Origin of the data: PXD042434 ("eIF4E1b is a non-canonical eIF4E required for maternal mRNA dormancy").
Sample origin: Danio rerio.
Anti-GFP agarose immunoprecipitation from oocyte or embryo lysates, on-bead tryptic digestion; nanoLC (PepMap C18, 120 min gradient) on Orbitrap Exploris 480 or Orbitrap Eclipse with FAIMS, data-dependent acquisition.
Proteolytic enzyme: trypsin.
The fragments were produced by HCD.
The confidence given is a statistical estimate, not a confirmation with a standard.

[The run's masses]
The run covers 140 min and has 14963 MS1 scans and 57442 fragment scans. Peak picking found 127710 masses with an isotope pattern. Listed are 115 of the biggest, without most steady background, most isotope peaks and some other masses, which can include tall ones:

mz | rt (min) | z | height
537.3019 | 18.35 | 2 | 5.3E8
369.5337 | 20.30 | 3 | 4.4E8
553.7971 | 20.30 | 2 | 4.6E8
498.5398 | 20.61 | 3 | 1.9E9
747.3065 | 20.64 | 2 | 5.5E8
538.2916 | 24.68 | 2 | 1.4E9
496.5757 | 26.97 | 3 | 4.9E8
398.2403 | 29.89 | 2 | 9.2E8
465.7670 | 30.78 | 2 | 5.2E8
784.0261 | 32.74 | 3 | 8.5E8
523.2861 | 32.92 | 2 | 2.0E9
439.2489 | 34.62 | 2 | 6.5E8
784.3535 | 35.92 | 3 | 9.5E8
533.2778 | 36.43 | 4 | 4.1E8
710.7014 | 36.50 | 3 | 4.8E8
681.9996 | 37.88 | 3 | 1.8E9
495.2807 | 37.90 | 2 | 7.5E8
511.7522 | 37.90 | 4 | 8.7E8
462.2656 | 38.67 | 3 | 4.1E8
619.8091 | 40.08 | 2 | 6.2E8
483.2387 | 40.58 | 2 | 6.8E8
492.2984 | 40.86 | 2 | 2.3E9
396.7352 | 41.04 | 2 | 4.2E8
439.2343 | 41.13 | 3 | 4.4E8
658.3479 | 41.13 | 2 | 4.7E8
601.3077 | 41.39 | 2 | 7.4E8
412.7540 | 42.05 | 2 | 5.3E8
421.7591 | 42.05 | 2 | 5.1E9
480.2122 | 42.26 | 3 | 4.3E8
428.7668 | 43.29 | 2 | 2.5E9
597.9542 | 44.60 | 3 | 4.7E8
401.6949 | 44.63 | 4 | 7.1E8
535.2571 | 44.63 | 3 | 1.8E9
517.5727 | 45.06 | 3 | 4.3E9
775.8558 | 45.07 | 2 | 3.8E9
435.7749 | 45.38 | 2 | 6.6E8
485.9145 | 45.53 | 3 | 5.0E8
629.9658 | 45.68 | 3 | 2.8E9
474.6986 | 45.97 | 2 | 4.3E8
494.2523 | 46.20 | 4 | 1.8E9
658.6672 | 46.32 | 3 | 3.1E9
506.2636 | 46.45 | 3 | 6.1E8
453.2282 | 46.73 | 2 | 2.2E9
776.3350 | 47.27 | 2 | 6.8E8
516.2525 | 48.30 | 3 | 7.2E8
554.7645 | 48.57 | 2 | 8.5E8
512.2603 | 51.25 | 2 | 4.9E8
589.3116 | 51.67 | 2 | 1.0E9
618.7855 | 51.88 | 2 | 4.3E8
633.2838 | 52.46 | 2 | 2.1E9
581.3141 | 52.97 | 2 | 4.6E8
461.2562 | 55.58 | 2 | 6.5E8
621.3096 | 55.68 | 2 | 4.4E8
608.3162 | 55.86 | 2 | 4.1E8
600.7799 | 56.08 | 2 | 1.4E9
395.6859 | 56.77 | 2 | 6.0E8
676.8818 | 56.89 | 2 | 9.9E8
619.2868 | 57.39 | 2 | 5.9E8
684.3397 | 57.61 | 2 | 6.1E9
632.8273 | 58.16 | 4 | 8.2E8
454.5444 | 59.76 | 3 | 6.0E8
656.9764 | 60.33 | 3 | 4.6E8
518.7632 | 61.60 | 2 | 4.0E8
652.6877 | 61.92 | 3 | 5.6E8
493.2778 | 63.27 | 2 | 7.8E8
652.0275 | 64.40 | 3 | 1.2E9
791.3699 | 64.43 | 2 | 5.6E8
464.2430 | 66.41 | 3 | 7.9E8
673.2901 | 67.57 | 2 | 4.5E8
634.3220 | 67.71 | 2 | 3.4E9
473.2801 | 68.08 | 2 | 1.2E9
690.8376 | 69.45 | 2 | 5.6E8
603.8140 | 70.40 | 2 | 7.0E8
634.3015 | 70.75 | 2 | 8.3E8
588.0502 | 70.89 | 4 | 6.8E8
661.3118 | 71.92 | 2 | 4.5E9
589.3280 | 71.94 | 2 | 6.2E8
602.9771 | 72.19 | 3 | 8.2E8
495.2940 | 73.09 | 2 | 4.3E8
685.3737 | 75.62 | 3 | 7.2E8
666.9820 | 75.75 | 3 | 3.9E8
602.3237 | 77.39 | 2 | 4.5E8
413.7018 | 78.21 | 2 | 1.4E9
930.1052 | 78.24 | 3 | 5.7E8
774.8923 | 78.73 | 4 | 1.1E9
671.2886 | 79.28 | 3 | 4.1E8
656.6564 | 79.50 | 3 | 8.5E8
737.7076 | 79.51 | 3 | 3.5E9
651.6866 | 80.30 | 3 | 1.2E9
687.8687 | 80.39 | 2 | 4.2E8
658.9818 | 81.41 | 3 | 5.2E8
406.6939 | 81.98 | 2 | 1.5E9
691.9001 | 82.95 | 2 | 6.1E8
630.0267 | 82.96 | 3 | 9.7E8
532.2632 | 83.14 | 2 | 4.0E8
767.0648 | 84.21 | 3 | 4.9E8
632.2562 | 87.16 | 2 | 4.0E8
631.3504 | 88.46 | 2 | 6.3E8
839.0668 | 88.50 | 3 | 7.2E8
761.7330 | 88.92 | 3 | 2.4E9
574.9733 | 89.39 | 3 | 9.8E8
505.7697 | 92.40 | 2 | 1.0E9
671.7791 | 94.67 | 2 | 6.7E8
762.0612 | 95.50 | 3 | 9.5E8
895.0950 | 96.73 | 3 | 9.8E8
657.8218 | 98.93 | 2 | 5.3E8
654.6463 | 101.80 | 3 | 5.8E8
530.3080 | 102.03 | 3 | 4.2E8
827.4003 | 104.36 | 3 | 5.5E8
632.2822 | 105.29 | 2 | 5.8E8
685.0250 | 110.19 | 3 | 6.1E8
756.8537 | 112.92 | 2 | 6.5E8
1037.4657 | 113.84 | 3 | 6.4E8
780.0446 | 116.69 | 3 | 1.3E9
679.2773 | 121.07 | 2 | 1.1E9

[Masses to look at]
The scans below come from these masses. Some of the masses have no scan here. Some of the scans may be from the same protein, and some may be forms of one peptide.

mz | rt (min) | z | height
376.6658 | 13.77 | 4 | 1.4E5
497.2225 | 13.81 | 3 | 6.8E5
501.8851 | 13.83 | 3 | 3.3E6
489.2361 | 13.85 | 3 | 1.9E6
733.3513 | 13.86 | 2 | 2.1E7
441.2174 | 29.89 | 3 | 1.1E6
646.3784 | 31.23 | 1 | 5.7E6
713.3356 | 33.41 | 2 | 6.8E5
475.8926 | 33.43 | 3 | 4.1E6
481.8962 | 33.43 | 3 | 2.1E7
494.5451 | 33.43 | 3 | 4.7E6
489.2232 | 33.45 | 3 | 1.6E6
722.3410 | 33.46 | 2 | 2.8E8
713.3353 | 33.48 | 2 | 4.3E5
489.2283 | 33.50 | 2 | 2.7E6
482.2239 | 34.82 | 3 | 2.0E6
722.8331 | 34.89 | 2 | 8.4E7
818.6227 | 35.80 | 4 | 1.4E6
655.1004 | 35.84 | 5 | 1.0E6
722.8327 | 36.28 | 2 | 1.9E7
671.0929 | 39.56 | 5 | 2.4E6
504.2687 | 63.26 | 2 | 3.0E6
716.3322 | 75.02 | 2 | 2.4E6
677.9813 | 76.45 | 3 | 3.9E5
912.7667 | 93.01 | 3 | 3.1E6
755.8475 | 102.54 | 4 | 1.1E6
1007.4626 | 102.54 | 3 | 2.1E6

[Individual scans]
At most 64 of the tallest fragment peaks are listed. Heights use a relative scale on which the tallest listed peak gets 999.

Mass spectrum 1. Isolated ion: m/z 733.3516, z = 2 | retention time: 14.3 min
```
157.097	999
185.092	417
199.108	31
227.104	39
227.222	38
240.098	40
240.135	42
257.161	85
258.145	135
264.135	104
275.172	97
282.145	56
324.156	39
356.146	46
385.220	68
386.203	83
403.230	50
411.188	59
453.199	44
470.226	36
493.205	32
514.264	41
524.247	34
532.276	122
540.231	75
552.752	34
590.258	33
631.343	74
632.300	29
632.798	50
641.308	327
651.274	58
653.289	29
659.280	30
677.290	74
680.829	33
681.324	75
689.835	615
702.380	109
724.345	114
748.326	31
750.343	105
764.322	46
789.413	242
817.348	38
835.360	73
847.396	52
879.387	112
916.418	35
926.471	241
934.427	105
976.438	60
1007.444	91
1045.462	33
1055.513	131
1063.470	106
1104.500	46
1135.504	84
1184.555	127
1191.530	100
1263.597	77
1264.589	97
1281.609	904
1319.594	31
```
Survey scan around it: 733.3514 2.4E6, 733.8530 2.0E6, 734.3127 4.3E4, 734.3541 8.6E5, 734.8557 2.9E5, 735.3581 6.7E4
Fragment matches: 275.17 = y2 +QK; 403.23 = y3 +Q; 532.28 = y4 +E; 631.34 = y5 +V; 702.38 = y6 +A; 789.41 = y7 +S; 926.47 = y8 +H; 1055.51 = y9 +E; 1184.56 = y10 +E; 1281.61 = y11 +P; 641.31 = y11++; 689.84 = y12++ +P; 185.09 = b2 +SP; 282.15 = b3 +P; 411.19 = b4 +E; 540.23 = b5 +E; 677.29 = b6 +H; 764.32 = b7 +S; 835.36 = b8 +A; 934.43 = b9 +V; 1063.47 = b10 +E; 1191.53 = b11 +Q; 1319.59 = b12 +Q; 257.16 = y2-H2O; 258.15 = y2-NH3; 385.22 = y3-H2O; 386.20 = y3-NH3; 514.26 = y4-H2O; 1263.60 = y11-H2O; 1264.59 = y11-NH3; 632.30 = y11-H2O++; 632.80 = y11-NH3++; 680.83 = y12-H2O++; 681.32 = y12-NH3++; 264.14 = b3-H2O; 659.28 = b6-H2O; 817.35 = b8-H2O; 916.42 = b9-H2O; 1045.46 = b10-H2O; 157.10 = a2; 724.35 = prec-H2O++; 199.11 = int. PE-CO; 227.10 = int. PE; 324.16 = int. PPE; 356.15 = int. PEE; 453.20 = int. PPEE; 493.21 = int. PEEH; 590.26 = int. PPEEH; 651.27 = int. PEEHSA
Peptide candidates: {"SPPEEHSAVEQQK": 0.99}
Protein: Zgc:55673 protein (lsm14b, A8E580)

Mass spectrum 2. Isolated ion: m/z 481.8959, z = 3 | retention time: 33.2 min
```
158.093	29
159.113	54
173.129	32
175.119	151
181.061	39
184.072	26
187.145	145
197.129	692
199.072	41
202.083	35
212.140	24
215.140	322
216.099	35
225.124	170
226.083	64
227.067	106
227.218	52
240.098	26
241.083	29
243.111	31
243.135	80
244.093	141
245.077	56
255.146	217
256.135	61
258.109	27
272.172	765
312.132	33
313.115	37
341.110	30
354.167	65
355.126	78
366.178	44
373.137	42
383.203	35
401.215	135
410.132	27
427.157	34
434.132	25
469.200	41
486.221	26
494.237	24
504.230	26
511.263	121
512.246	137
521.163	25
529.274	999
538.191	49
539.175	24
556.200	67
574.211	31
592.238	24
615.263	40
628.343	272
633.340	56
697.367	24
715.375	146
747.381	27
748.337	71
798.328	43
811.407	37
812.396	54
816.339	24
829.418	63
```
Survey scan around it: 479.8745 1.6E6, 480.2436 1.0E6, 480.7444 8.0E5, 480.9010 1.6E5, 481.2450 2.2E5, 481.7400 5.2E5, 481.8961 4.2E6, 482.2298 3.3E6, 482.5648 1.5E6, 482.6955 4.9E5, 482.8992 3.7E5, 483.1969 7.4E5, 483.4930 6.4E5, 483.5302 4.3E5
Fragment matches: 175.12 = y1 +R; 272.17 = y2 +P; 401.22 = y3 +E; 529.27 = y4 +Q; 628.34 = y5 +V; 715.38 = y6 +S; 829.42 = y7 +N; 243.14 = b2 +EI; 615.26 = b5 +EDQ; 816.34 = b7 +NS; 158.09 = y1-NH3; 255.15 = y2-NH3; 383.20 = y3-H2O; 511.26 = y4-H2O; 512.25 = y4-NH3; 256.14 = y4-H2O++; 697.37 = y6-H2O; 811.41 = y7-H2O; 812.40 = y7-NH3; 225.12 = b2-H2O; 354.17 = b3-H2O; 798.33 = b7-H2O; 215.14 = a2; 184.07 = int. NS-H2O; 202.08 = int. NS; 216.10 = int. DQ-CO; 227.07 = int. ED-H2O; 240.10 = int. QE-H2O; 243.11 = int. QN; 244.09 = int. DQ; 245.08 = int. ED; 258.11 = int. QE; 355.13 = int. EDQ-H2O; 373.14 = int. EDQ; 486.22 = int. IEDQ
Peptide candidates: {"EIEDQNSVQEPR": 0.99}
Protein: Zgc:55673 protein (lsm14b, A8E580)

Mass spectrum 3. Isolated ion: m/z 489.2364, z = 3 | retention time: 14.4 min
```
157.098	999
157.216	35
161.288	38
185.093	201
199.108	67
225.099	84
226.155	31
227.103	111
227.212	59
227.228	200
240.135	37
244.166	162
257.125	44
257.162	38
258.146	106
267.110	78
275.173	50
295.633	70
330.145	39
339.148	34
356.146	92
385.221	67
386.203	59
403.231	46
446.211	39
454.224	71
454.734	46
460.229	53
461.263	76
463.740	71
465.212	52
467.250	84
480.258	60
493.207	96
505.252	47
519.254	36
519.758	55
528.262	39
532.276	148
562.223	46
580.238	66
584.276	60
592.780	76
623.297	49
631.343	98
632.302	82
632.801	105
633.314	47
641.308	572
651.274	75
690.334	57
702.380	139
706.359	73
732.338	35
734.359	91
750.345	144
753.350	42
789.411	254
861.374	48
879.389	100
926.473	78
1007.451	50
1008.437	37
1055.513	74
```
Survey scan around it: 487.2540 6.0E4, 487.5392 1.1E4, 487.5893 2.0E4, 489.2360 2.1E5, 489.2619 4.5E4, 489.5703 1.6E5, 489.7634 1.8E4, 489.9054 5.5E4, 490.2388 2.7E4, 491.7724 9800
The same neutral mass as scan 1, in a different charge state and at about the same time. The peaks in common include scan 1's y3, y4, y5, y6, y7, y8, y9 and y11++.
Fragment matches: 275.17 = y2 +QK; 403.23 = y3 +Q; 532.28 = y4 +E; 631.34 = y5 +V; 702.38 = y6 +A; 789.41 = y7 +S; 926.47 = y8 +H; 463.74 = y8++; 1055.51 = y9 +E; 528.26 = y9++; 592.78 = y10++ +E; 641.31 = y11++ +P; 460.23 = y12+++ +P; 185.09 = b2 +SP; 339.15 = b6++; 257.16 = y2-H2O; 258.15 = y2-NH3; 385.22 = y3-H2O; 386.20 = y3-NH3; 454.73 = y8-H2O++; 519.25 = y9-H2O++; 584.28 = y10-NH3++; 632.30 = y11-H2O++; 632.80 = y11-NH3++; 330.15 = b6-H2O++; 157.10 = a2; 199.11 = int. PE-CO; 225.10 = int. HS; 227.10 = int. PE; 257.13 = int. QQ; 267.11 = int. EH; 356.15 = int. PEE; 493.21 = int. PEEH; 580.24 = int. PEEHS; 651.27 = int. PEEHSA
Peptide candidates: {"SPPEEHSAVEQQK": 0.99}
Protein: Zgc:55673 protein (lsm14b, A8E580)

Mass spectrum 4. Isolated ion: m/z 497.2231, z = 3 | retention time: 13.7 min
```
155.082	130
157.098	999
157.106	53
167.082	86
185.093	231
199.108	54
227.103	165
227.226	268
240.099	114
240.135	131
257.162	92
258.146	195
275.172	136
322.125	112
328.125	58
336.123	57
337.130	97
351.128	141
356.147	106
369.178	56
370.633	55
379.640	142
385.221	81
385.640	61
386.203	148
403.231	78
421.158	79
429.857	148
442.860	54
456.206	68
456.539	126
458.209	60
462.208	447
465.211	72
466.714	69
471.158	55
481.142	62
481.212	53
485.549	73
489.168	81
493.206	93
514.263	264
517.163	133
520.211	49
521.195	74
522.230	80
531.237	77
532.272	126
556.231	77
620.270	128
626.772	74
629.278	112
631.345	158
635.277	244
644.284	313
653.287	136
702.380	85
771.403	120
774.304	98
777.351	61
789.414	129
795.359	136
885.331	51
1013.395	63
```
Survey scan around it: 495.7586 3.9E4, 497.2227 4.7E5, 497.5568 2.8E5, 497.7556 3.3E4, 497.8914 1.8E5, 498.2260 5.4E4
Compared with scan 1, this peptide measures about 23.96 Da heavier. Recurring here: that scan's b2, y2, y3, y4, y5, y6 and y7. Moved by the same mass, divided by the ion's charge: scan 1's y11++ to 653.29.
Fragment matches: 275.17 = y2 +QK; 403.23 = y3 +Q; 532.27 = y4 +E; 631.35 = y5 +V; 702.38 = y6 +A; 789.41 = y7 +S; 653.29 = y11++; 185.09 = b2 +SP; 351.13 = b6++; 257.16 = y2-H2O; 258.15 = y2-NH3; 385.22 = y3-H2O; 386.20 = y3-NH3; 514.26 = y4-H2O; 771.40 = y7-H2O; 644.28 = y11-H2O++; 167.08 = b2-H2O; 385.64 = b7-H2O++; 421.16 = b8-H2O++; 157.10 = a2; 517.16 = int. PE[+23.9581]EH
Peptide candidates: {"SPPEEHSAVEQQK and an aluminium ion in place of three protons (+23.958 Da), position not fixed by the fragments": 0.90}
Protein: Zgc:55673 protein (lsm14b, A8E580)

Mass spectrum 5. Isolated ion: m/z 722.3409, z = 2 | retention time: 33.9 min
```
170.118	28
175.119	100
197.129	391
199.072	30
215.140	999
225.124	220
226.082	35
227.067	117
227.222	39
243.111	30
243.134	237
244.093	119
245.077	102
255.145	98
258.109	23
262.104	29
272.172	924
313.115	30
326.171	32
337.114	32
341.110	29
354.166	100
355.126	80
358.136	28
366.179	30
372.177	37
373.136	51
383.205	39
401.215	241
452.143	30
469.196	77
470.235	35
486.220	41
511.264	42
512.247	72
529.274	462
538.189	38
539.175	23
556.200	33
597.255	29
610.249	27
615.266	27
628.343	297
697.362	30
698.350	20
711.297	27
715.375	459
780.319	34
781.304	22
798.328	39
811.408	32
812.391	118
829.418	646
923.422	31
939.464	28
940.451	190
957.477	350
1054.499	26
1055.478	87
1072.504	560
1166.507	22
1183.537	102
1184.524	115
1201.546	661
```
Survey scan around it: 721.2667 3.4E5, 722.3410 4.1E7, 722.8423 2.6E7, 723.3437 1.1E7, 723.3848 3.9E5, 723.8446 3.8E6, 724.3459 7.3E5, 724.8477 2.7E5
The same neutral mass as scan 2, at another charge. The peaks in common include that scan's b5, y1, y2, y3, y4, y5, y6 and y7.
Fragment matches: 175.12 = y1 +R; 272.17 = y2 +P; 401.22 = y3 +E; 529.27 = y4 +Q; 628.34 = y5 +V; 715.38 = y6 +S; 829.42 = y7 +N; 957.48 = y8 +Q; 1072.50 = y9 +D; 1201.55 = y10 +E; 243.13 = b2 +EI; 372.18 = b3 +E; 615.27 = b5 +DQ; 255.15 = y2-NH3; 383.21 = y3-H2O; 511.26 = y4-H2O; 512.25 = y4-NH3; 697.36 = y6-H2O; 698.35 = y6-NH3; 811.41 = y7-H2O; 812.39 = y7-NH3; 939.46 = y8-H2O; 940.45 = y8-NH3; 470.24 = y8-H2O++; 1054.50 = y9-H2O; 1055.48 = y9-NH3; 1183.54 = y10-H2O; 1184.52 = y10-NH3; 225.12 = b2-H2O; 354.17 = b3-H2O; 469.20 = b4-H2O; 597.26 = b5-H2O; 711.30 = b6-H2O; 798.33 = b7-H2O; 215.14 = a2; 227.07 = int. ED-H2O; 243.11 = int. QN; 244.09 = int. DQ; 245.08 = int. ED; 258.11 = int. QE; 355.13 = int. EDQ-H2O; 358.14 = int. DQN; 373.14 = int. EDQ; 486.22 = int. IEDQ
Peptide candidates: {"EIEDQNSVQEPR": 0.99}
Protein: Zgc:55673 protein (lsm14b, A8E580)

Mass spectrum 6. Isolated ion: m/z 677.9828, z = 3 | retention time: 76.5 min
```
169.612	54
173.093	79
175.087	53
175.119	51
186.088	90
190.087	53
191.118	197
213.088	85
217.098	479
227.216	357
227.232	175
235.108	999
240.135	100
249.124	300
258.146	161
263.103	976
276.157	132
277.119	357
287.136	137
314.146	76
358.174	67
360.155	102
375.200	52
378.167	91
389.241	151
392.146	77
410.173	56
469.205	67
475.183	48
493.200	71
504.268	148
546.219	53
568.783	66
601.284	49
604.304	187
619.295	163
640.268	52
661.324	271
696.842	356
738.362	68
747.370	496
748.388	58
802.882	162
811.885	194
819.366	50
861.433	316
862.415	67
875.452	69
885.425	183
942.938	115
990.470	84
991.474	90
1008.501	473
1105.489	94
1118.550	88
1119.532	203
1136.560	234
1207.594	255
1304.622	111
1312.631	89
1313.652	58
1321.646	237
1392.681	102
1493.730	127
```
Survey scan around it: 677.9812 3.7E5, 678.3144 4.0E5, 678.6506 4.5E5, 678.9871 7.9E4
Fragment matches: 276.16 = y2 +EK; 389.24 = y3 +L; 504.27 = y4 +D; 619.30 = y5 +D; 861.43 = y7 +NK; 1008.50 = y8 +F; 1136.56 = y9 +Q; 568.78 = y9++; 1207.59 = y10 +A; 604.30 = y10++; 1321.65 = y11 +N; 661.32 = y11++; 1392.68 = y12 +A; 696.84 = y12++; 1493.73 = y13 +T; 747.37 = y13++; 811.89 = y14++ +E; 885.43 = y15++ +F; 942.94 = y16++ +D; 263.10 = b2 +FD; 410.17 = b3 +F; 640.27 = b5 +ET; 258.15 = y2-H2O; 601.28 = y5-H2O; 991.47 = y8-NH3; 1118.55 = y9-H2O; 1119.53 = y9-NH3; 1304.62 = y11-NH3; 738.36 = y13-H2O++; 802.88 = y14-H2O++; 235.11 = a2; 173.09 = int. TA; 186.09 = int. AN; 249.12 = int. FE-CO; 277.12 = int. FE; 287.14 = int. TAN; 314.15 = int. NAQ; 358.17 = int. NKD; 360.16 = int. FET-H2O; 378.17 = int. FET; 392.15 = int. DFE
Peptide candidates: {"FDFETANAQFNKDDLEK": 0.99}
Protein: Zgc:55673 protein (lsm14b, A8E580)

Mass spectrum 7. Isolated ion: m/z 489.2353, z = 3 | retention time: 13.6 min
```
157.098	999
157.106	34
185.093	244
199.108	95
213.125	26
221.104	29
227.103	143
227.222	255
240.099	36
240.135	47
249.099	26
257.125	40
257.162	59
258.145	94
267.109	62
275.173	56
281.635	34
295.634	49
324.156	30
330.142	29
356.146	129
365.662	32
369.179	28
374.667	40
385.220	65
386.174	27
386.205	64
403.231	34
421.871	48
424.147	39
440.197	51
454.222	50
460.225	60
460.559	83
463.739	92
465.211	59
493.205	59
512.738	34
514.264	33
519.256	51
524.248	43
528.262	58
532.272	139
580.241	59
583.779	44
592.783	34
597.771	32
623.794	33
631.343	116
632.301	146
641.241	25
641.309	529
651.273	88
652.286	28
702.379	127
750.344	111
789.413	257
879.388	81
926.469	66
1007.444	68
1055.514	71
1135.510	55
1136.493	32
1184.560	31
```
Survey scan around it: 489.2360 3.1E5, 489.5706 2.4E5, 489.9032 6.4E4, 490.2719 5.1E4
Same precursor as scan 3. The peaks in common include scan 3's y7, y8, y8++, y9, y9++, y10++, y11++ and y12+++.
Fragment matches: 275.17 = y2 +QK; 403.23 = y3 +Q; 532.27 = y4 +E; 631.34 = y5 +V; 702.38 = y6 +A; 789.41 = y7 +S; 926.47 = y8 +H; 463.74 = y8++; 1055.51 = y9 +E; 528.26 = y9++; 1184.56 = y10 +E; 592.78 = y10++; 641.31 = y11++ +P; 460.23 = y12+++ +P; 185.09 = b2 +SP; 257.16 = y2-H2O; 258.15 = y2-NH3; 385.22 = y3-H2O; 386.21 = y3-NH3; 514.26 = y4-H2O; 519.26 = y9-H2O++; 583.78 = y10-H2O++; 632.30 = y11-H2O++; 330.14 = b6-H2O++; 157.10 = a2; 199.11 = int. PE-CO; 227.10 = int. PE; 249.10 = int. EH-H2O; 257.13 = int. QQ; 267.11 = int. EH; 324.16 = int. PPE; 356.15 = int. PEE; 493.21 = int. PEEH; 580.24 = int. PEEHS; 651.27 = int. PEEHSA; 460.56 = y12+++ isotope
Peptide candidates: {"SPPEEHSAVEQQK": 0.99}
Protein: Zgc:55673 protein (lsm14b, A8E580)

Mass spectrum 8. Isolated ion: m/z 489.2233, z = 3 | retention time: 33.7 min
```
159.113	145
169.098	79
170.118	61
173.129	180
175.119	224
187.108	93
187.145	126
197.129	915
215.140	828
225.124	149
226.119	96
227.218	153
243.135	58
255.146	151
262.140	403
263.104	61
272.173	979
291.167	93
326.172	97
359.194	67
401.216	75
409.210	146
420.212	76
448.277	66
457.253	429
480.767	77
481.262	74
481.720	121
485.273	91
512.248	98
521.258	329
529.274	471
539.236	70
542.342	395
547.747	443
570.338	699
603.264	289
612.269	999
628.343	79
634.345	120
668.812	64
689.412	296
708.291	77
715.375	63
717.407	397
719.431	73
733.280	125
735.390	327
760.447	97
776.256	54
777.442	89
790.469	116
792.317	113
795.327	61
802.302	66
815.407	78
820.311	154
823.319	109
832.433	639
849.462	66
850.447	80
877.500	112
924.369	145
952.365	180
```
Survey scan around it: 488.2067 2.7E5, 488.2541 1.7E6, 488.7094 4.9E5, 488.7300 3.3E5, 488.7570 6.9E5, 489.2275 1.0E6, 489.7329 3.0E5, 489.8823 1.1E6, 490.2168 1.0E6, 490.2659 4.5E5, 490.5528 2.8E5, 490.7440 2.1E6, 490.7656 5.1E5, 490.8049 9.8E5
Against scan 5, this peptide measures about 21.98 Da heavier. Recurring here: scan 5's b2, y1, y2, y3, y4, y5 and y6.
Fragment matches: 175.12 = y1 +R; 272.17 = y2 +P; 401.22 = y3 +E; 529.27 = y4 +Q; 628.34 = y5 +V; 715.38 = y6 +S; 547.75 = y9++ +D[+21.9819]QN; 612.27 = y10++ +E; 668.81 = y11++ +I; 243.14 = b2 +EI; 255.15 = y2-NH3; 512.25 = y4-NH3; 539.24 = y9-NH3++; 603.26 = y10-H2O++; 225.12 = b2-H2O; 733.28 = b6-H2O; 820.31 = b7-H2O; 215.14 = a2
Peptide candidates: {"EIEDQNSVQEPR plus a sodium ion in place of a proton (+21.982 Da), site not determined": 0.90}
Protein: Zgc:55673 protein (lsm14b, A8E580)

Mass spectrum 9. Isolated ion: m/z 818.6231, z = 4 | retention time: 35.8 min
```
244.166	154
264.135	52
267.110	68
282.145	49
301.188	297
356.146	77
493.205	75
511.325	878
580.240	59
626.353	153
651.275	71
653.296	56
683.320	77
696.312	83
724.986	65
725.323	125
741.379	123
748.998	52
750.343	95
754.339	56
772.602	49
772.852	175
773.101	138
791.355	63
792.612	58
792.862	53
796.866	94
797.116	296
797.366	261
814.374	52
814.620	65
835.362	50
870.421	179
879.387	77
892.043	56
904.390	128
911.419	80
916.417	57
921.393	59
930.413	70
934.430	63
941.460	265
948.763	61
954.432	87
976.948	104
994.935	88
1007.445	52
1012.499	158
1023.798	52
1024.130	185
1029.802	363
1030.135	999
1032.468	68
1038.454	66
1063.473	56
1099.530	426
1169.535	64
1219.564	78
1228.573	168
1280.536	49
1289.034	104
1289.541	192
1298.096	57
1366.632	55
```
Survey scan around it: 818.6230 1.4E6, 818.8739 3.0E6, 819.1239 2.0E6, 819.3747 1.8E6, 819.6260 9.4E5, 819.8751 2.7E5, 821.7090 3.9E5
Compared with scan 1, the neutral mass is about 1805.77 Da heavier. Recurring here: that scan's b3, b8, b9 and b10.
Fragment matches: 244.17 = y2 +PK; 301.19 = y3 +G; 511.33 = y5 +PL; 626.35 = y6 +D; 741.38 = y7 +D; 870.42 = y8 +E; 941.46 = y9 +A; 1012.50 = y10 +A; 1099.53 = y11 +S; 1228.57 = y12 +E; 683.32 = y13++ +H; 791.36 = y15++ +SE; 976.95 = y18++ +KQD; 1169.54 = y21++ +EQQ; 1298.10 = y24++ +SAV; 1366.63 = y25++ +H; 911.42 = y25+++; 954.43 = y26+++ +E; 1029.80 = y28+++ +PE; 772.60 = y28++++; 796.87 = y29++++ +P; 282.15 = b3 +SPP; 835.36 = b8; 934.43 = b9 +V; 1063.47 = b10 +E; 724.99 = b19+++; 904.39 = y17-NH3++; 1032.47 = y19-NH3++; 264.14 = b3-H2O; 916.42 = b9-H2O; 814.37 = prec-NH3++++; 267.11 = int. EH; 356.15 = int. PEE; 493.21 = int. PEEH; 580.24 = int. PEEHS; 651.28 = int. PEEHSA; 725.32 = b19+++ isotope; 772.85 = y28++++ isotope; 773.10 = y28++++ 2nd isotope; 797.12 = y29++++ isotope; 797.37 = y29++++ 2nd isotope; 814.62 = prec-NH3++++ isotope; 1030.14 = y28+++ isotope
Peptide candidates: {"SPPEEHSAVEQQKQDSEHESAAEDDPLGPK": 0.99}
Protein: Zgc:55673 protein (lsm14b, A8E580)

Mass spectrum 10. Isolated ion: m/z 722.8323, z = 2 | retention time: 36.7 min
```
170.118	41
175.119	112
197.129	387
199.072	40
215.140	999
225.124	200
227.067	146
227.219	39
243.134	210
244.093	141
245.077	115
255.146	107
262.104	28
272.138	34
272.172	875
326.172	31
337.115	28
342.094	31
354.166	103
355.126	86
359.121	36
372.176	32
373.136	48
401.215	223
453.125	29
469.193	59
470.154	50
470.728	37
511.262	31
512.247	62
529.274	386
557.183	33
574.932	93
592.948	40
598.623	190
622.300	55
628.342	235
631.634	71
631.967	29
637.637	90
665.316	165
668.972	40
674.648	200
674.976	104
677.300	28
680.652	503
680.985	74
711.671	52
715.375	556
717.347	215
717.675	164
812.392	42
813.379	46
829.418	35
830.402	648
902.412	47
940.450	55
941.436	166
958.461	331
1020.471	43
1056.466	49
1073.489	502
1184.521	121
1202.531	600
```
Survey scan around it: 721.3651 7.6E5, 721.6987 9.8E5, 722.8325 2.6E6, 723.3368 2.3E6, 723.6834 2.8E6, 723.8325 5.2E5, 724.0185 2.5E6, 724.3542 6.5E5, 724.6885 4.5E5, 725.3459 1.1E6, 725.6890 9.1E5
Compared with scan 5, this peptide measures about 0.98 Da heavier. The peaks in common include that scan's b2, b3, y1, y2, y3, y4, y5 and y6. Moved by the same mass: that scan's y7 to 830.40, y8 to 958.46, y9 to 1073.49, y10 to 1202.53.
Fragment matches: 175.12 = y1 +R; 272.17 = y2 +P; 401.22 = y3 +E; 529.27 = y4 +Q; 628.34 = y5 +V; 715.38 = y6 +S; 830.40 = y7 +N[+0.9840]; 958.46 = y8 +Q; 1073.49 = y9 +D; 1202.53 = y10 +E; 243.13 = b2 +EI; 372.18 = b3 +E; 255.15 = y2-NH3; 511.26 = y4-H2O; 512.25 = y4-NH3; 812.39 = y7-H2O; 813.38 = y7-NH3; 940.45 = y8-H2O; 941.44 = y8-NH3; 470.73 = y8-H2O++; 1056.47 = y9-NH3; 1184.52 = y10-H2O; 225.12 = b2-H2O; 354.17 = b3-H2O; 469.19 = b4-H2O; 215.14 = a2; 227.07 = int. ED-H2O; 244.09 = int. DQ; 245.08 = int. ED; 355.13 = int. EDQ-H2O; 359.12 = int. DQN[+0.9840]; 373.14 = int. EDQ
Peptide candidates: {"EIEDQN[+0.9840]SVQEPR": 0.99}
Protein: Zgc:55673 protein (lsm14b, A8E580)

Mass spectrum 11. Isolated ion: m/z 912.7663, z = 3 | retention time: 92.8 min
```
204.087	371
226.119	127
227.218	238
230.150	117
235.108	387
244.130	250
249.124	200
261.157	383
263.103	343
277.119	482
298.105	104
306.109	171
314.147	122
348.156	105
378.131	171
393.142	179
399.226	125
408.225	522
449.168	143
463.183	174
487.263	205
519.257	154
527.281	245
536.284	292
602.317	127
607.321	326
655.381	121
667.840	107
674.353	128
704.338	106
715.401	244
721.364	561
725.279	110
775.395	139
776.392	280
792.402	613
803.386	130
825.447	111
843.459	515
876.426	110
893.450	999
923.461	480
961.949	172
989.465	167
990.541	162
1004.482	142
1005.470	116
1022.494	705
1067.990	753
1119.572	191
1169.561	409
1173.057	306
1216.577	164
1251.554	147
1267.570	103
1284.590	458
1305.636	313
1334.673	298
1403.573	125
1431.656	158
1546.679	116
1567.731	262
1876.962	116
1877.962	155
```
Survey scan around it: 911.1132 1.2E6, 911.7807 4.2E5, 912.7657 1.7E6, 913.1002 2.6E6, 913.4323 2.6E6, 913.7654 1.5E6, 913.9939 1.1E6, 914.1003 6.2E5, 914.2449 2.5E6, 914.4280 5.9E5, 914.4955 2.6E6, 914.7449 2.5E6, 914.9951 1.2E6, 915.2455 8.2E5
Fragment matches: 261.16 = y2 +NK; 408.23 = y3 +F; 536.28 = y4 +Q; 607.32 = y5 +A; 721.36 = y6 +N; 792.40 = y7 +A; 893.45 = y8 +T; 1022.49 = y9 +E; 1169.56 = y10 +F; 1284.59 = y11 +D; 1431.66 = y12 +F; 1546.68 = y13 +D; 1067.99 = y18++; 602.32 = b6; 715.40 = b7 +L; 843.46 = b8 +Q; 1119.57 = b10 +FE; 1305.64 = b12 +AD; 1567.73 = b14 +FD; 244.13 = y2-NH3; 519.26 = y4-NH3; 704.34 = y6-NH3; 876.43 = y8-NH3; 1004.48 = y9-H2O; 1005.47 = y9-NH3; 1267.57 = y11-NH3; 825.45 = b8-H2O; 230.15 = int. TK; 235.11 = int. DF-CO; 249.12 = int. FE-CO; 263.10 = int. DF; 277.12 = int. FE; 314.15 = int. NAQ; 348.16 = int. FEA; 378.13 = int. DFD; 399.23 = int. PSTL; 449.17 = int. ADFD; 463.18 = int. FEAD; 527.28 = int. PSTLQ; 674.35 = int. PSTLQF
Peptide candidates: {"STKPSTLQFEADFDFETANAQFNK": 0.99}
Protein: Zgc:55673 protein (lsm14b, A8E580)

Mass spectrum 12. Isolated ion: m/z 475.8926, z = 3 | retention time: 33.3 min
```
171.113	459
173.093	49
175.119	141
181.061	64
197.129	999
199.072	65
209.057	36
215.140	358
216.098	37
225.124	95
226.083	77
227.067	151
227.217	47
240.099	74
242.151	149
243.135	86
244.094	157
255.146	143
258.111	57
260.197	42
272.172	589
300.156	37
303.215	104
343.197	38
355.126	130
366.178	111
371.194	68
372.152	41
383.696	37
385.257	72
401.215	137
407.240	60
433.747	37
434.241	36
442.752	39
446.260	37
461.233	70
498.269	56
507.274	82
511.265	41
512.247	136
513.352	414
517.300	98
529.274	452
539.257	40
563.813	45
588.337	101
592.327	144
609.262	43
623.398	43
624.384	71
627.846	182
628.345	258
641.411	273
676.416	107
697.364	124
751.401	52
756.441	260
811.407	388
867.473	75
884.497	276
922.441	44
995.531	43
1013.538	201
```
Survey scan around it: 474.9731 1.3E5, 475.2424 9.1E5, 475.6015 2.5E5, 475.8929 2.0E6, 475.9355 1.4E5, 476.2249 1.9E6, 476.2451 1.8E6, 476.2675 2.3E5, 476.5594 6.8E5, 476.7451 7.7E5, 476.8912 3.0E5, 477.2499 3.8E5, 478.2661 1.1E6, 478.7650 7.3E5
Against scan 2, this peptide measures about 18.01 Da lighter. Recurring here: scan 2's b2, y1, y2, y3, y4 and y5. Shifted by that mass: that scan's y6 to 697.36, y7 to 811.41.
Fragment matches: 175.12 = y1 +R; 272.17 = y2 +P; 401.22 = y3 +E; 529.27 = y4 +Q; 628.35 = y5 +V; 697.36 = y6 +S[-18.0106]; 811.41 = y7 +N; 243.14 = b2 +EI; 255.15 = y2-NH3; 511.27 = y4-H2O; 512.25 = y4-NH3; 922.44 = y8-NH3; 461.23 = y8-H2O++; 225.12 = b2-H2O; 215.14 = a2
Peptide candidates: {"EIEDQNS[-18.0106]VQEPR": 0.90}
Protein: Zgc:55673 protein (lsm14b, A8E580)

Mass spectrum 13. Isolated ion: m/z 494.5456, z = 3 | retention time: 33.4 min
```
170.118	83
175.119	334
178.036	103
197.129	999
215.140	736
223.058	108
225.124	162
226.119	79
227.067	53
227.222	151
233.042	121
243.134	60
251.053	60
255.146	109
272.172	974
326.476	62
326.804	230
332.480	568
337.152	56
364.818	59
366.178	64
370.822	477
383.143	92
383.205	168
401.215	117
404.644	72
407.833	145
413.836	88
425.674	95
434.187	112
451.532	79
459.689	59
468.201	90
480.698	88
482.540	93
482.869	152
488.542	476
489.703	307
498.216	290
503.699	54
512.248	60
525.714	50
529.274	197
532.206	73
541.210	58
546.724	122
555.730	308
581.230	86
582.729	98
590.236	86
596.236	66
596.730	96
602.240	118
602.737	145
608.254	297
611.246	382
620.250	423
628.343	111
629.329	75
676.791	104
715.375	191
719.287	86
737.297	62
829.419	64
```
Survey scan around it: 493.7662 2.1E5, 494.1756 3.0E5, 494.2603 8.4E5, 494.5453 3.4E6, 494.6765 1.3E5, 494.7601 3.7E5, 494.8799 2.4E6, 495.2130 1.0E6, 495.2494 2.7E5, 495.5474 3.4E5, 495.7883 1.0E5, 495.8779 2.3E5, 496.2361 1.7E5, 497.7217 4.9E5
Compared with scan 5, the neutral mass is about 37.95 Da heavier. Recurring here: that scan's b2, y1, y2, y3, y4, y5, y6 and y7.
Fragment matches: 175.12 = y1 +R; 272.17 = y2 +P; 401.22 = y3 +E; 529.27 = y4 +Q; 628.34 = y5 +V; 715.38 = y6 +S; 829.42 = y7 +N; 555.73 = y9++ +D[+37.9469]Q; 370.82 = y9+++; 620.25 = y10++ +E; 413.84 = y10+++; 676.79 = y11++ +I; 451.53 = y11+++; 243.13 = b2 +EI; 255.15 = y2-NH3; 383.21 = y3-H2O; 512.25 = y4-NH3; 546.72 = y9-H2O++; 611.25 = y10-H2O++; 225.12 = b2-H2O; 215.14 = a2; 488.54 = prec-H2O+++
Peptide candidates: {"EIEDQNSVQEPR plus a calcium ion in place of two protons (+37.947 Da), site not determined": 0.90}
Protein: Zgc:55673 protein (lsm14b, A8E580)

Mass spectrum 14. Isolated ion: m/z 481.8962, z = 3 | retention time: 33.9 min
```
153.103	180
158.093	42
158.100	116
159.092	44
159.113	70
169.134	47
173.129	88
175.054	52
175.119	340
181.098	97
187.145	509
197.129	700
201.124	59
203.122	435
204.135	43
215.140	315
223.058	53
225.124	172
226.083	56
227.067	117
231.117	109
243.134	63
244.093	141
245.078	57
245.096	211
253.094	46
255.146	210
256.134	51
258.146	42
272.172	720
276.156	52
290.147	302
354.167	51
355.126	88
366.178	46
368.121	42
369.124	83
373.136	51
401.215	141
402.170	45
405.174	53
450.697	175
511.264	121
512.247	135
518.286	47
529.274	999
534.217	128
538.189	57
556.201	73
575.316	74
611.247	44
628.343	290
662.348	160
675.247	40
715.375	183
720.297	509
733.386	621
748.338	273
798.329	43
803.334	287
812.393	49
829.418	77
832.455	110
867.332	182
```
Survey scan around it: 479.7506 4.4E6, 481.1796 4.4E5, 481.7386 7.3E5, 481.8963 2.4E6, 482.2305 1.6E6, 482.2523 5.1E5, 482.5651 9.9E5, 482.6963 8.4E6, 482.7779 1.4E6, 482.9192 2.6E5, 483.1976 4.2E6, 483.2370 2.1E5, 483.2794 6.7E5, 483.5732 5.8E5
Same neutral mass as scan 5, in a different charge state and at about the same time. Shared peaks include that scan's b2, y1, y2, y3, y4, y5, y6 and y7.
Fragment matches: 175.12 = y1 +R; 272.17 = y2 +P; 401.22 = y3 +E; 529.27 = y4 +Q; 628.34 = y5 +V; 715.38 = y6 +S; 829.42 = y7 +N; 243.13 = b2 +EI; 158.09 = y1-NH3; 255.15 = y2-NH3; 511.26 = y4-H2O; 512.25 = y4-NH3; 256.13 = y4-H2O++; 812.39 = y7-NH3; 225.12 = b2-H2O; 354.17 = b3-H2O; 798.33 = b7-H2O; 215.14 = a2; 355.13 = int. EDQ-H2O; 373.14 = int. EDQ
Peptide candidates: {"EIEDQNSVQEPR": 0.99}
Protein: Zgc:55673 protein (lsm14b, A8E580)

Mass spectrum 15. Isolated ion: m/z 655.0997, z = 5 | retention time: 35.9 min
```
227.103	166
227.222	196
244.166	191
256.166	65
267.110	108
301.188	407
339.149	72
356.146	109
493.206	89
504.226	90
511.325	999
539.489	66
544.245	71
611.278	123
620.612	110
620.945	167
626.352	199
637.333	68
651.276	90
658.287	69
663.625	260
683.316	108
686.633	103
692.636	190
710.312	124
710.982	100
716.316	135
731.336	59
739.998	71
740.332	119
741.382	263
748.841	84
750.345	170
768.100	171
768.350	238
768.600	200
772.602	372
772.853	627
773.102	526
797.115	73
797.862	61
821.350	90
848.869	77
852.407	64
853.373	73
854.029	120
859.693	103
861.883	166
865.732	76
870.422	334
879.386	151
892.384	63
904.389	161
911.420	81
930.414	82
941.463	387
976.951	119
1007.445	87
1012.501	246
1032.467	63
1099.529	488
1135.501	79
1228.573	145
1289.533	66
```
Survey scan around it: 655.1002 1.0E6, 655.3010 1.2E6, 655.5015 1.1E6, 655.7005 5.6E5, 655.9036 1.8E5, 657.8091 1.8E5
Same neutral mass as scan 9, in a different charge state and at about the same time. The peaks in common include that scan's y8, y9, y10, y11, y12, y13++, y18++ and y25+++.
Fragment matches: 244.17 = y2 +PK; 301.19 = y3 +G; 511.33 = y5 +PL; 256.17 = y5++; 626.35 = y6 +D; 741.38 = y7 +D; 870.42 = y8 +E; 941.46 = y9 +A; 1012.50 = y10 +A; 1099.53 = y11 +S; 1228.57 = y12 +E; 683.32 = y13++ +H; 848.87 = y16++ +DSE; 976.95 = y18++ +KQ; 865.73 = y24+++; 911.42 = y25+++ +H; 339.15 = b6++; 852.41 = y8-H2O; 904.39 = y17-NH3++; 1032.47 = y19-NH3++; 227.10 = int. PE; 267.11 = int. EH; 356.15 = int. PEE; 493.21 = int. PEEH; 651.28 = int. PEEHSA
Peptide candidates: {"SPPEEHSAVEQQKQDSEHESAAEDDPLGPK": 0.99}
Protein: Zgc:55673 protein (lsm14b, A8E580)

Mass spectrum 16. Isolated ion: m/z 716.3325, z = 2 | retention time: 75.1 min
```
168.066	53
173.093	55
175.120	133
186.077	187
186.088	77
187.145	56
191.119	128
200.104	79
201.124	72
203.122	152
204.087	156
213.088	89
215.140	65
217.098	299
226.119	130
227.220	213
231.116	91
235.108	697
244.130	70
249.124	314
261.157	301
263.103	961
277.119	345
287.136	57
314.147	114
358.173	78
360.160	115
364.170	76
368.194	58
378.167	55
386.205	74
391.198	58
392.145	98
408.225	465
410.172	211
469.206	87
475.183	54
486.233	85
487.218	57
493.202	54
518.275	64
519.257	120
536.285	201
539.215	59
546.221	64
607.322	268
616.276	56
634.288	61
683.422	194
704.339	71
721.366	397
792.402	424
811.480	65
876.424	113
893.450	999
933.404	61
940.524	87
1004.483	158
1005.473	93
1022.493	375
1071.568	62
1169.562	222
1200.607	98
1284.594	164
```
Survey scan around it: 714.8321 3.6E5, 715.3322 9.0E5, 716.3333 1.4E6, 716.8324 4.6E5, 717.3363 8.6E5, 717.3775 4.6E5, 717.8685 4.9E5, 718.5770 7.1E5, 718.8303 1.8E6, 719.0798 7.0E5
Relative to scan 6, the neutral mass is about 600.28 Da lighter. Shared peaks include that scan's b2 and b3. Moved by the same mass: that scan's y7 to 261.16 (y2 here), y8 to 408.23 (y3 here), y9 to 536.29 (y4 here), y10 to 607.32 (y5 here), y11 to 721.37 (y6 here).
Fragment matches: 261.16 = y2 +NK; 408.23 = y3 +F; 536.29 = y4 +Q; 607.32 = y5 +A; 721.37 = y6 +N; 792.40 = y7 +A; 893.45 = y8 +T; 1022.49 = y9 +E; 1169.56 = y10 +F; 1284.59 = y11 +D; 263.10 = b2 +FD; 410.17 = b3 +F; 539.22 = b4 +E; 244.13 = y2-NH3; 391.20 = y3-NH3; 518.28 = y4-H2O; 519.26 = y4-NH3; 704.34 = y6-NH3; 876.42 = y8-NH3; 1004.48 = y9-H2O; 1005.47 = y9-NH3; 634.29 = y11-NH3++; 235.11 = a2; 173.09 = int. TA; 186.09 = int. AN; 200.10 = int. AQ; 249.12 = int. FE-CO; 277.12 = int. FE; 287.14 = int. TAN; 314.15 = int. NAQ; 358.17 = int. TANA; 360.16 = int. FET-H2O; 378.17 = int. FET; 392.15 = int. DFE
Peptide candidates: {"FDFETANAQFNK": 0.99}
Protein: Zgc:55673 protein (lsm14b, A8E580)

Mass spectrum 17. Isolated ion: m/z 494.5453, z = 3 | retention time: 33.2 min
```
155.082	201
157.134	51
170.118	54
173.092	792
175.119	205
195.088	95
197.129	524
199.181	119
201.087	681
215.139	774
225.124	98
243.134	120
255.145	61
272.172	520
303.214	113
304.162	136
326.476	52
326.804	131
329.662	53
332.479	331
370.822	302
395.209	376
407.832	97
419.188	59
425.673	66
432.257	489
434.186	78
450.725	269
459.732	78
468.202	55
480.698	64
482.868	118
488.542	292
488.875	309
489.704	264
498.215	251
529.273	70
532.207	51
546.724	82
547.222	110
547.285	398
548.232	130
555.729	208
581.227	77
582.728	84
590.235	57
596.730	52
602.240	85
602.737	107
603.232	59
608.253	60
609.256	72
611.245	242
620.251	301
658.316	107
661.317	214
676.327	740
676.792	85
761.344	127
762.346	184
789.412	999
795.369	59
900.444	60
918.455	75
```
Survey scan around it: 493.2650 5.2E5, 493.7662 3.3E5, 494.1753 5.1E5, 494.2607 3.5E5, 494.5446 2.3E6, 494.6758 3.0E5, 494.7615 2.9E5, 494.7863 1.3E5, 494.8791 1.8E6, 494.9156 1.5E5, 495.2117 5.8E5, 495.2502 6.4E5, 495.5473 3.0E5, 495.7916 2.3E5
The same neutral mass and time as scan 13, whose b2, y2, y4, y9++, y9+++, y10++ and y11++ are here too. So this is probably the same peptide, though this scan can't settle it alone.
Fragment matches: -
Peptide candidates: unidentified

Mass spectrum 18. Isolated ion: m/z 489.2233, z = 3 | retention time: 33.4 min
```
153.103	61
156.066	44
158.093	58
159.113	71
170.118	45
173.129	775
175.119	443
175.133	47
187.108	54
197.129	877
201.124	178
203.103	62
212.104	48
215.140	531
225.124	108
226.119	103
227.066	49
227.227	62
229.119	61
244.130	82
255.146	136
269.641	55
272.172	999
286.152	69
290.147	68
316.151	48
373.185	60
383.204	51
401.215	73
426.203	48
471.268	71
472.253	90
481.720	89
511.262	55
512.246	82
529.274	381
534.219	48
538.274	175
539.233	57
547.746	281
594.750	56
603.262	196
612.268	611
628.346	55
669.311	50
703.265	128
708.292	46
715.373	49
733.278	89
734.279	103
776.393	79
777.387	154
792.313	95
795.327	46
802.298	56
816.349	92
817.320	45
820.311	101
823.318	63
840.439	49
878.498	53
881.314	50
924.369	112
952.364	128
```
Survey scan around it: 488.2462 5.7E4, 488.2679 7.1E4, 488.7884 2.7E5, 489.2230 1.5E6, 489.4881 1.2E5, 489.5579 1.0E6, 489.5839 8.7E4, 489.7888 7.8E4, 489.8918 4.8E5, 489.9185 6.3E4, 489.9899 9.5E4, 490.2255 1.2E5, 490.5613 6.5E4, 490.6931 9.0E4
The same precursor as scan 8 and at about the same time. Recurring here: that scan's y1, y2, y3, y4, y5, y6, y9++ and y10++.
Fragment matches: 175.12 = y1 +R; 272.17 = y2 +P; 401.22 = y3 +E; 529.27 = y4 +Q; 628.35 = y5 +V; 715.37 = y6 +S; 547.75 = y9++ +D[+21.9819]QN; 612.27 = y10++ +E; 158.09 = y1-NH3; 255.15 = y2-NH3; 383.20 = y3-H2O; 511.26 = y4-H2O; 512.25 = y4-NH3; 539.23 = y9-NH3++; 603.26 = y10-H2O++; 225.12 = b2-H2O; 733.28 = b6-H2O; 820.31 = b7-H2O; 215.14 = a2; 159.11 = int. SV-CO; 187.11 = int. SV
Peptide candidates: {"EIEDQNSVQEPR + a sodium ion in place of a proton (+21.982 Da) (site open)": 0.90}
Protein: Zgc:55673 protein (lsm14b, A8E580)

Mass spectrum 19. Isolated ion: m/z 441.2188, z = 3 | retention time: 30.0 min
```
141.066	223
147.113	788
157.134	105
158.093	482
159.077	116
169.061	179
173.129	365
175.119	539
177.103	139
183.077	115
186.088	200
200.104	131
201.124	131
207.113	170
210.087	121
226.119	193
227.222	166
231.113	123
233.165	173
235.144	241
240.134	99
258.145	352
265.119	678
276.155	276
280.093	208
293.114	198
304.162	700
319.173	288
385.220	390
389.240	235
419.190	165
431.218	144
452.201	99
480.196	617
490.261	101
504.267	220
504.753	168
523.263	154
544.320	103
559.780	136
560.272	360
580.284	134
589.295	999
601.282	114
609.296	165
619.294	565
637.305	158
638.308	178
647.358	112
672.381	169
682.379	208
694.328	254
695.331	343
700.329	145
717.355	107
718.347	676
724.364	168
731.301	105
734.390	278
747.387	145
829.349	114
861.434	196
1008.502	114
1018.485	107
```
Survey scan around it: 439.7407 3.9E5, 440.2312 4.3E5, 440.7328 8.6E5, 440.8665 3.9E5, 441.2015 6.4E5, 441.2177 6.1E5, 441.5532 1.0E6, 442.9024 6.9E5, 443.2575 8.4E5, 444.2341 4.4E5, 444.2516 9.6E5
Against scan 6, the neutral mass is about 710.29 Da lighter. The peaks in common include that scan's y2, y3, y4, y5, y7 and y8.
Fragment matches: 147.11 = y1 +K; 276.16 = y2 +E; 389.24 = y3 +L; 504.27 = y4 +D; 619.29 = y5 +D; 747.39 = y6 +K; 861.43 = y7 +N; 431.22 = y7++; 1008.50 = y8 +F; 504.75 = y8++; 186.09 = b2 +NA; 258.15 = y2-H2O; 601.28 = y5-H2O; 559.78 = y9-H2O++; 560.27 = y9-NH3++; 169.06 = b2-NH3; 158.09 = a2
Peptide candidates: {"NAQFNKDDLEK": 0.99}
Protein: Zgc:55673 protein (lsm14b, A8E580)

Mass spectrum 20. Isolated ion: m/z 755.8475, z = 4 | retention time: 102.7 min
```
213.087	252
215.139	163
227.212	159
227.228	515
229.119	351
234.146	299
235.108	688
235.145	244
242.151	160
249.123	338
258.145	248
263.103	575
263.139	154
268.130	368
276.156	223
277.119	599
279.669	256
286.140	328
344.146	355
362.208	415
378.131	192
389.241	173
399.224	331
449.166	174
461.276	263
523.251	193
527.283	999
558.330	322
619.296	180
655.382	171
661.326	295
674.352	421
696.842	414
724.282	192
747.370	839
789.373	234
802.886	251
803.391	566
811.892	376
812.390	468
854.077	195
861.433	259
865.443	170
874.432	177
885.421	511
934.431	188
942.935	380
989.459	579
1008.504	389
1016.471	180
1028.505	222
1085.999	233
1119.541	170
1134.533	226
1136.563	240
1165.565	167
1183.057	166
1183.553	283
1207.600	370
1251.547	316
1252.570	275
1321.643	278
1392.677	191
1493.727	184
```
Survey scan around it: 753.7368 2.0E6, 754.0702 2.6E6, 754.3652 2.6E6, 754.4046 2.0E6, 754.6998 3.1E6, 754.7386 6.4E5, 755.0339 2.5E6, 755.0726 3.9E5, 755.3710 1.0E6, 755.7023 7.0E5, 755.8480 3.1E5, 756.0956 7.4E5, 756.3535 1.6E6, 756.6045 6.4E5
Relative to scan 6, this peptide measures about 988.43 Da heavier. The peaks in common include scan 6's y11++, y12, y12++, y13, y13++, y14++, y15++ and y16++. Moved by the same mass: scan 6's b2 to 1251.55 (b11 here).
Fragment matches: 276.16 = y2 +EK; 389.24 = y3 +L; 619.30 = y5 +DD; 861.43 = y7 +NK; 1008.50 = y8 +F; 1136.56 = y9 +Q; 1207.60 = y10 +A; 1321.64 = y11 +N; 661.33 = y11++; 1392.68 = y12 +A; 696.84 = y12++; 1493.73 = y13 +T; 747.37 = y13++; 811.89 = y14++ +E; 885.42 = y15++ +F; 942.94 = y16++ +D; 1016.47 = y17++ +F; 286.14 = b3 +PST; 399.22 = b4 +L; 527.28 = b5 +Q; 674.35 = b6 +F; 803.39 = b7 +E; 874.43 = b8 +A; 989.46 = b9 +D; 1251.55 = b11 +FD; 1119.54 = y9-NH3; 802.89 = y14-H2O++; 934.43 = y16-NH3++; 268.13 = b3-H2O; 258.15 = a3; 215.14 = int. TL; 229.12 = int. DL; 235.11 = int. DF-CO; 242.15 = int. LQ; 249.12 = int. FE-CO; 263.10 = int. DF; 277.12 = int. FE; 344.15 = int. DDL; 378.13 = int. DFD; 449.17 = int. ADFD; 812.39 = y14++ isotope
Peptide candidates: {"PSTLQFEADFDFETANAQFNKDDLEK": 0.90}
Protein: Zgc:55673 protein (lsm14b, A8E580)

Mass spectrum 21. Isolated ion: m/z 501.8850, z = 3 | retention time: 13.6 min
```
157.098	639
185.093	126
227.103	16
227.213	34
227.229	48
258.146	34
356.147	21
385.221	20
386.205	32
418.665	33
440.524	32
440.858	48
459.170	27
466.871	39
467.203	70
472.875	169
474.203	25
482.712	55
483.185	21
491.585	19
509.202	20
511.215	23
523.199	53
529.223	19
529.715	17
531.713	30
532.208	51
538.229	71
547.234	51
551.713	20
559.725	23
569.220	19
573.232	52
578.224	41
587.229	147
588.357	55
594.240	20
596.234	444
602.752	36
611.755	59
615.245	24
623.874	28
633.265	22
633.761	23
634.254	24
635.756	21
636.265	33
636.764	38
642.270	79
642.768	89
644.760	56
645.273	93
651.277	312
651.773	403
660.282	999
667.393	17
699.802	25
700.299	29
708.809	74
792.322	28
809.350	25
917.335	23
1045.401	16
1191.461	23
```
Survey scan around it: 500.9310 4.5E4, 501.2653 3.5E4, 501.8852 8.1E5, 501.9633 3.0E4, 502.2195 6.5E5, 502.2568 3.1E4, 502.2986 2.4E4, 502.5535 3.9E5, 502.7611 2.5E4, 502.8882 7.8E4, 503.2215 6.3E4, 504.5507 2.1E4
Against scan 1, this peptide measures about 37.94 Da heavier. The peaks in common include that scan's b2. Moved by the same mass, divided by the ion's charge: that scan's y11++ to 660.28, y12++ to 708.81.
Fragment matches: 482.71 = y8++; 547.23 = y9++ +E; 611.76 = y10++ +E; 660.28 = y11++ +P; 440.52 = y11+++; 708.81 = y12++ +P; 472.88 = y12+++; 185.09 = b2 +SP; 615.25 = b11++; 258.15 = y2-NH3; 385.22 = y3-H2O; 386.21 = y3-NH3; 651.28 = y5-H2O; 809.35 = y7-H2O; 474.20 = y8-NH3++; 538.23 = y9-H2O++; 602.75 = y10-H2O++; 651.77 = y11-NH3++; 699.80 = y12-H2O++; 700.30 = y12-NH3++; 157.10 = a2; 227.10 = int. PE; 356.15 = int. PEE; 483.19 = int. EEHS; 440.86 = y11+++ isotope
Peptide candidates: {"SPPEEHSAVEQQK with a calcium ion in place of two protons (+37.947 Da) (unlocalised)": 0.90}
Protein: Zgc:55673 protein (lsm14b, A8E580)

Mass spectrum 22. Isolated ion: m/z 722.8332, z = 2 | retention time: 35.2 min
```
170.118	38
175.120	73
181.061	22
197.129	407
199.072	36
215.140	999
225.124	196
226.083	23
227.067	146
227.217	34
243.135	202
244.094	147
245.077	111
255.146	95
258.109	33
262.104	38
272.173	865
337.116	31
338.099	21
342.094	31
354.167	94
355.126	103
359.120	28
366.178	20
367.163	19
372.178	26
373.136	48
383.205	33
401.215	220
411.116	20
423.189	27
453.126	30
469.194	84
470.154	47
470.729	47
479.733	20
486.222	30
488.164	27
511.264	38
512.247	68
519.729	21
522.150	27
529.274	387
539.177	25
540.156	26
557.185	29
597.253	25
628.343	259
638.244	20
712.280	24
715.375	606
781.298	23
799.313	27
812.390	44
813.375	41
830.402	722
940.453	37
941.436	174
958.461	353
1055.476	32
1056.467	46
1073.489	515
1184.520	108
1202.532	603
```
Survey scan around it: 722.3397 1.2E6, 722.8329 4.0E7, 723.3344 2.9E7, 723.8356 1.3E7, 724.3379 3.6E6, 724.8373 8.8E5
Same precursor as scan 10, but 2 min earlier. Recurring here: that scan's y3, y4, y5, y6, y7, y8, y9 and y10.
Fragment matches: 175.12 = y1 +R; 272.17 = y2 +P; 401.22 = y3 +E; 529.27 = y4 +Q; 628.34 = y5 +V; 715.38 = y6 +S; 830.40 = y7 +N[+0.9840]; 958.46 = y8 +Q; 479.73 = y8++; 1073.49 = y9 +D; 1202.53 = y10 +E; 243.14 = b2 +EI; 372.18 = b3 +E; 255.15 = y2-NH3; 383.21 = y3-H2O; 511.26 = y4-H2O; 512.25 = y4-NH3; 812.39 = y7-H2O; 813.38 = y7-NH3; 940.45 = y8-H2O; 941.44 = y8-NH3; 470.73 = y8-H2O++; 1055.48 = y9-H2O; 1056.47 = y9-NH3; 1184.52 = y10-H2O; 225.12 = b2-H2O; 354.17 = b3-H2O; 469.19 = b4-H2O; 597.25 = b5-H2O; 712.28 = b6-H2O; 799.31 = b7-H2O; 215.14 = a2; 227.07 = int. ED-H2O; 244.09 = int. DQ; 245.08 = int. ED; 258.11 = int. QE; 355.13 = int. EDQ-H2O; 359.12 = int. DQN[+0.9840]; 373.14 = int. EDQ; 486.22 = int. IEDQ; 488.16 = int. EDQN[+0.9840]
Peptide candidates: {"EIEDQN[+0.9840]SVQEPR": 0.99}
Protein: Zgc:55673 protein (lsm14b, A8E580)

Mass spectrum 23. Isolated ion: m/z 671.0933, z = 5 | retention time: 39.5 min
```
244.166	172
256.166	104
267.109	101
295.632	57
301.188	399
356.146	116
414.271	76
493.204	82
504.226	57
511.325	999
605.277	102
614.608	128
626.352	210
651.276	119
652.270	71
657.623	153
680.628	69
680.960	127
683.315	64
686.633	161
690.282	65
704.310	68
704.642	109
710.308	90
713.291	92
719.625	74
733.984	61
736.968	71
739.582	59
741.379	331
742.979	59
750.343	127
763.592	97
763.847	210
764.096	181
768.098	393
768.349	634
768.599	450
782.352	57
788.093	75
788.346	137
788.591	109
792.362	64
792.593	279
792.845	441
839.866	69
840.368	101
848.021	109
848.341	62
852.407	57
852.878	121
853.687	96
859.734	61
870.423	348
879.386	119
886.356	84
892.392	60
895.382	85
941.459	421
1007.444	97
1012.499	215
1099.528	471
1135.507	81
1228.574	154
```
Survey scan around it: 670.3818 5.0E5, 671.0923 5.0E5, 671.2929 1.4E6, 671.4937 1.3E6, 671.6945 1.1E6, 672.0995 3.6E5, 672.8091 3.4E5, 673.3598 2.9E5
Against scan 9, the neutral mass is about 79.97 Da heavier. The peaks in common include that scan's y6, y7, y8, y9, y10, y11, y12 and y13++.
Fragment matches: 244.17 = y2 +PK; 301.19 = y3 +G; 414.27 = y4 +L; 511.33 = y5 +P; 256.17 = y5++; 626.35 = y6 +D; 741.38 = y7 +D; 870.42 = y8 +E; 941.46 = y9 +A; 1012.50 = y10 +A; 1099.53 = y11 +S; 1228.57 = y12 +E; 683.32 = y13++ +H; 852.41 = y8-H2O; 782.35 = y15-H2O++; 839.87 = y16-H2O++; 267.11 = int. EH; 356.15 = int. PEE; 493.20 = int. PEEH; 651.28 = int. PEEHSA; 840.37 = y16-H2O++ isotope
Peptide candidates: {"S[+79.9663]PPEEHSAVEQQKQDSEHESAAEDDPLGPK": 0.50, "SPPEEHSAVEQQKQDS[+79.9663]EHESAAEDDPLGPK": 0.25, "SPPEEHS[+79.9663]AVEQQKQDSEHESAAEDDPLGPK": 0.10}
Same sequence; the site is what is uncertain.
Protein: Zgc:55673 protein (lsm14b, A8E580)

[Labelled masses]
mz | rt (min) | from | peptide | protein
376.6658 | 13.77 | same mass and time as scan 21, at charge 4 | SPPEEHSAVEQQK and a calcium ion in place of two protons (+37.947 Da), position not fixed by the fragments | lsm14b
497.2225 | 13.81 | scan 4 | SPPEEHSAVEQQK and an aluminium ion in place of three protons (+23.958 Da), position not fixed by the fragments | lsm14b
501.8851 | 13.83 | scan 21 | SPPEEHSAVEQQK with a calcium ion in place of two protons (+37.947 Da) (unlocalised) | lsm14b
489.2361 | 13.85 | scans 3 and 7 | SPPEEHSAVEQQK | lsm14b
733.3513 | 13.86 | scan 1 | SPPEEHSAVEQQK | lsm14b
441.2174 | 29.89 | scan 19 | NAQFNKDDLEK | lsm14b
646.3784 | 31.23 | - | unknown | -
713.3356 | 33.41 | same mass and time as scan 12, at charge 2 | EIEDQNS[-18.0106]VQEPR | lsm14b
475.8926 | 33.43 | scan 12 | EIEDQNS[-18.0106]VQEPR | lsm14b
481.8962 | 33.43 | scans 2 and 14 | EIEDQNSVQEPR | lsm14b
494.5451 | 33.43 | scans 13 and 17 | EIEDQNSVQEPR with a calcium ion in place of two protons (+37.947 Da); the site is not settled | lsm14b
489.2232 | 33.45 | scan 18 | EIEDQNSVQEPR with a sodium ion in place of a proton (+21.982 Da) (unlocalised) | lsm14b
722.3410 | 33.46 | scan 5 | EIEDQNSVQEPR | lsm14b
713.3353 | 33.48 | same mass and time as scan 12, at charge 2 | EIEDQNS[-18.0106]VQEPR | lsm14b
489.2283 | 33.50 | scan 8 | EIEDQNSVQEPR with a sodium ion in place of a proton (+21.982 Da) (unlocalised) | lsm14b
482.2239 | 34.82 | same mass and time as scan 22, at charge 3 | EIEDQN[+0.9840]SVQEPR | lsm14b
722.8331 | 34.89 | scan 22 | EIEDQN[+0.9840]SVQEPR | lsm14b
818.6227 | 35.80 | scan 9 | SPPEEHSAVEQQKQDSEHESAAEDDPLGPK | lsm14b
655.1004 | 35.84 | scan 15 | SPPEEHSAVEQQKQDSEHESAAEDDPLGPK | lsm14b
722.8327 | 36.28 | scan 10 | EIEDQN[+0.9840]SVQEPR | lsm14b
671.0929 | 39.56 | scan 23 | S[+79.9663]PPEEHSAVEQQKQDSEHESAAEDDPLGPK (site uncertain) | lsm14b
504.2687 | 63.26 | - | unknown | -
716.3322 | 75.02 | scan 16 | FDFETANAQFNK | lsm14b
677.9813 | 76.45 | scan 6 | FDFETANAQFNKDDLEK | lsm14b
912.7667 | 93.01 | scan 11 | STKPSTLQFEADFDFETANAQFNK | lsm14b
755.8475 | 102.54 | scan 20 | PSTLQFEADFDFETANAQFNKDDLEK | lsm14b
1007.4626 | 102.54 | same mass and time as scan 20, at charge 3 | PSTLQFEADFDFETANAQFNKDDLEK | lsm14b

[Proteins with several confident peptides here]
- Scans 1, 2, 3, 4, 5, 6, 7, 8, 9, 10, 11, 12, 13, 14, 15, 16, 18, 19, 20, 21, 22 and 23: 8 peptides of Zgc:55673 protein (lsm14b, A8E580). These scans cover residues 238-308 of its 380 residues.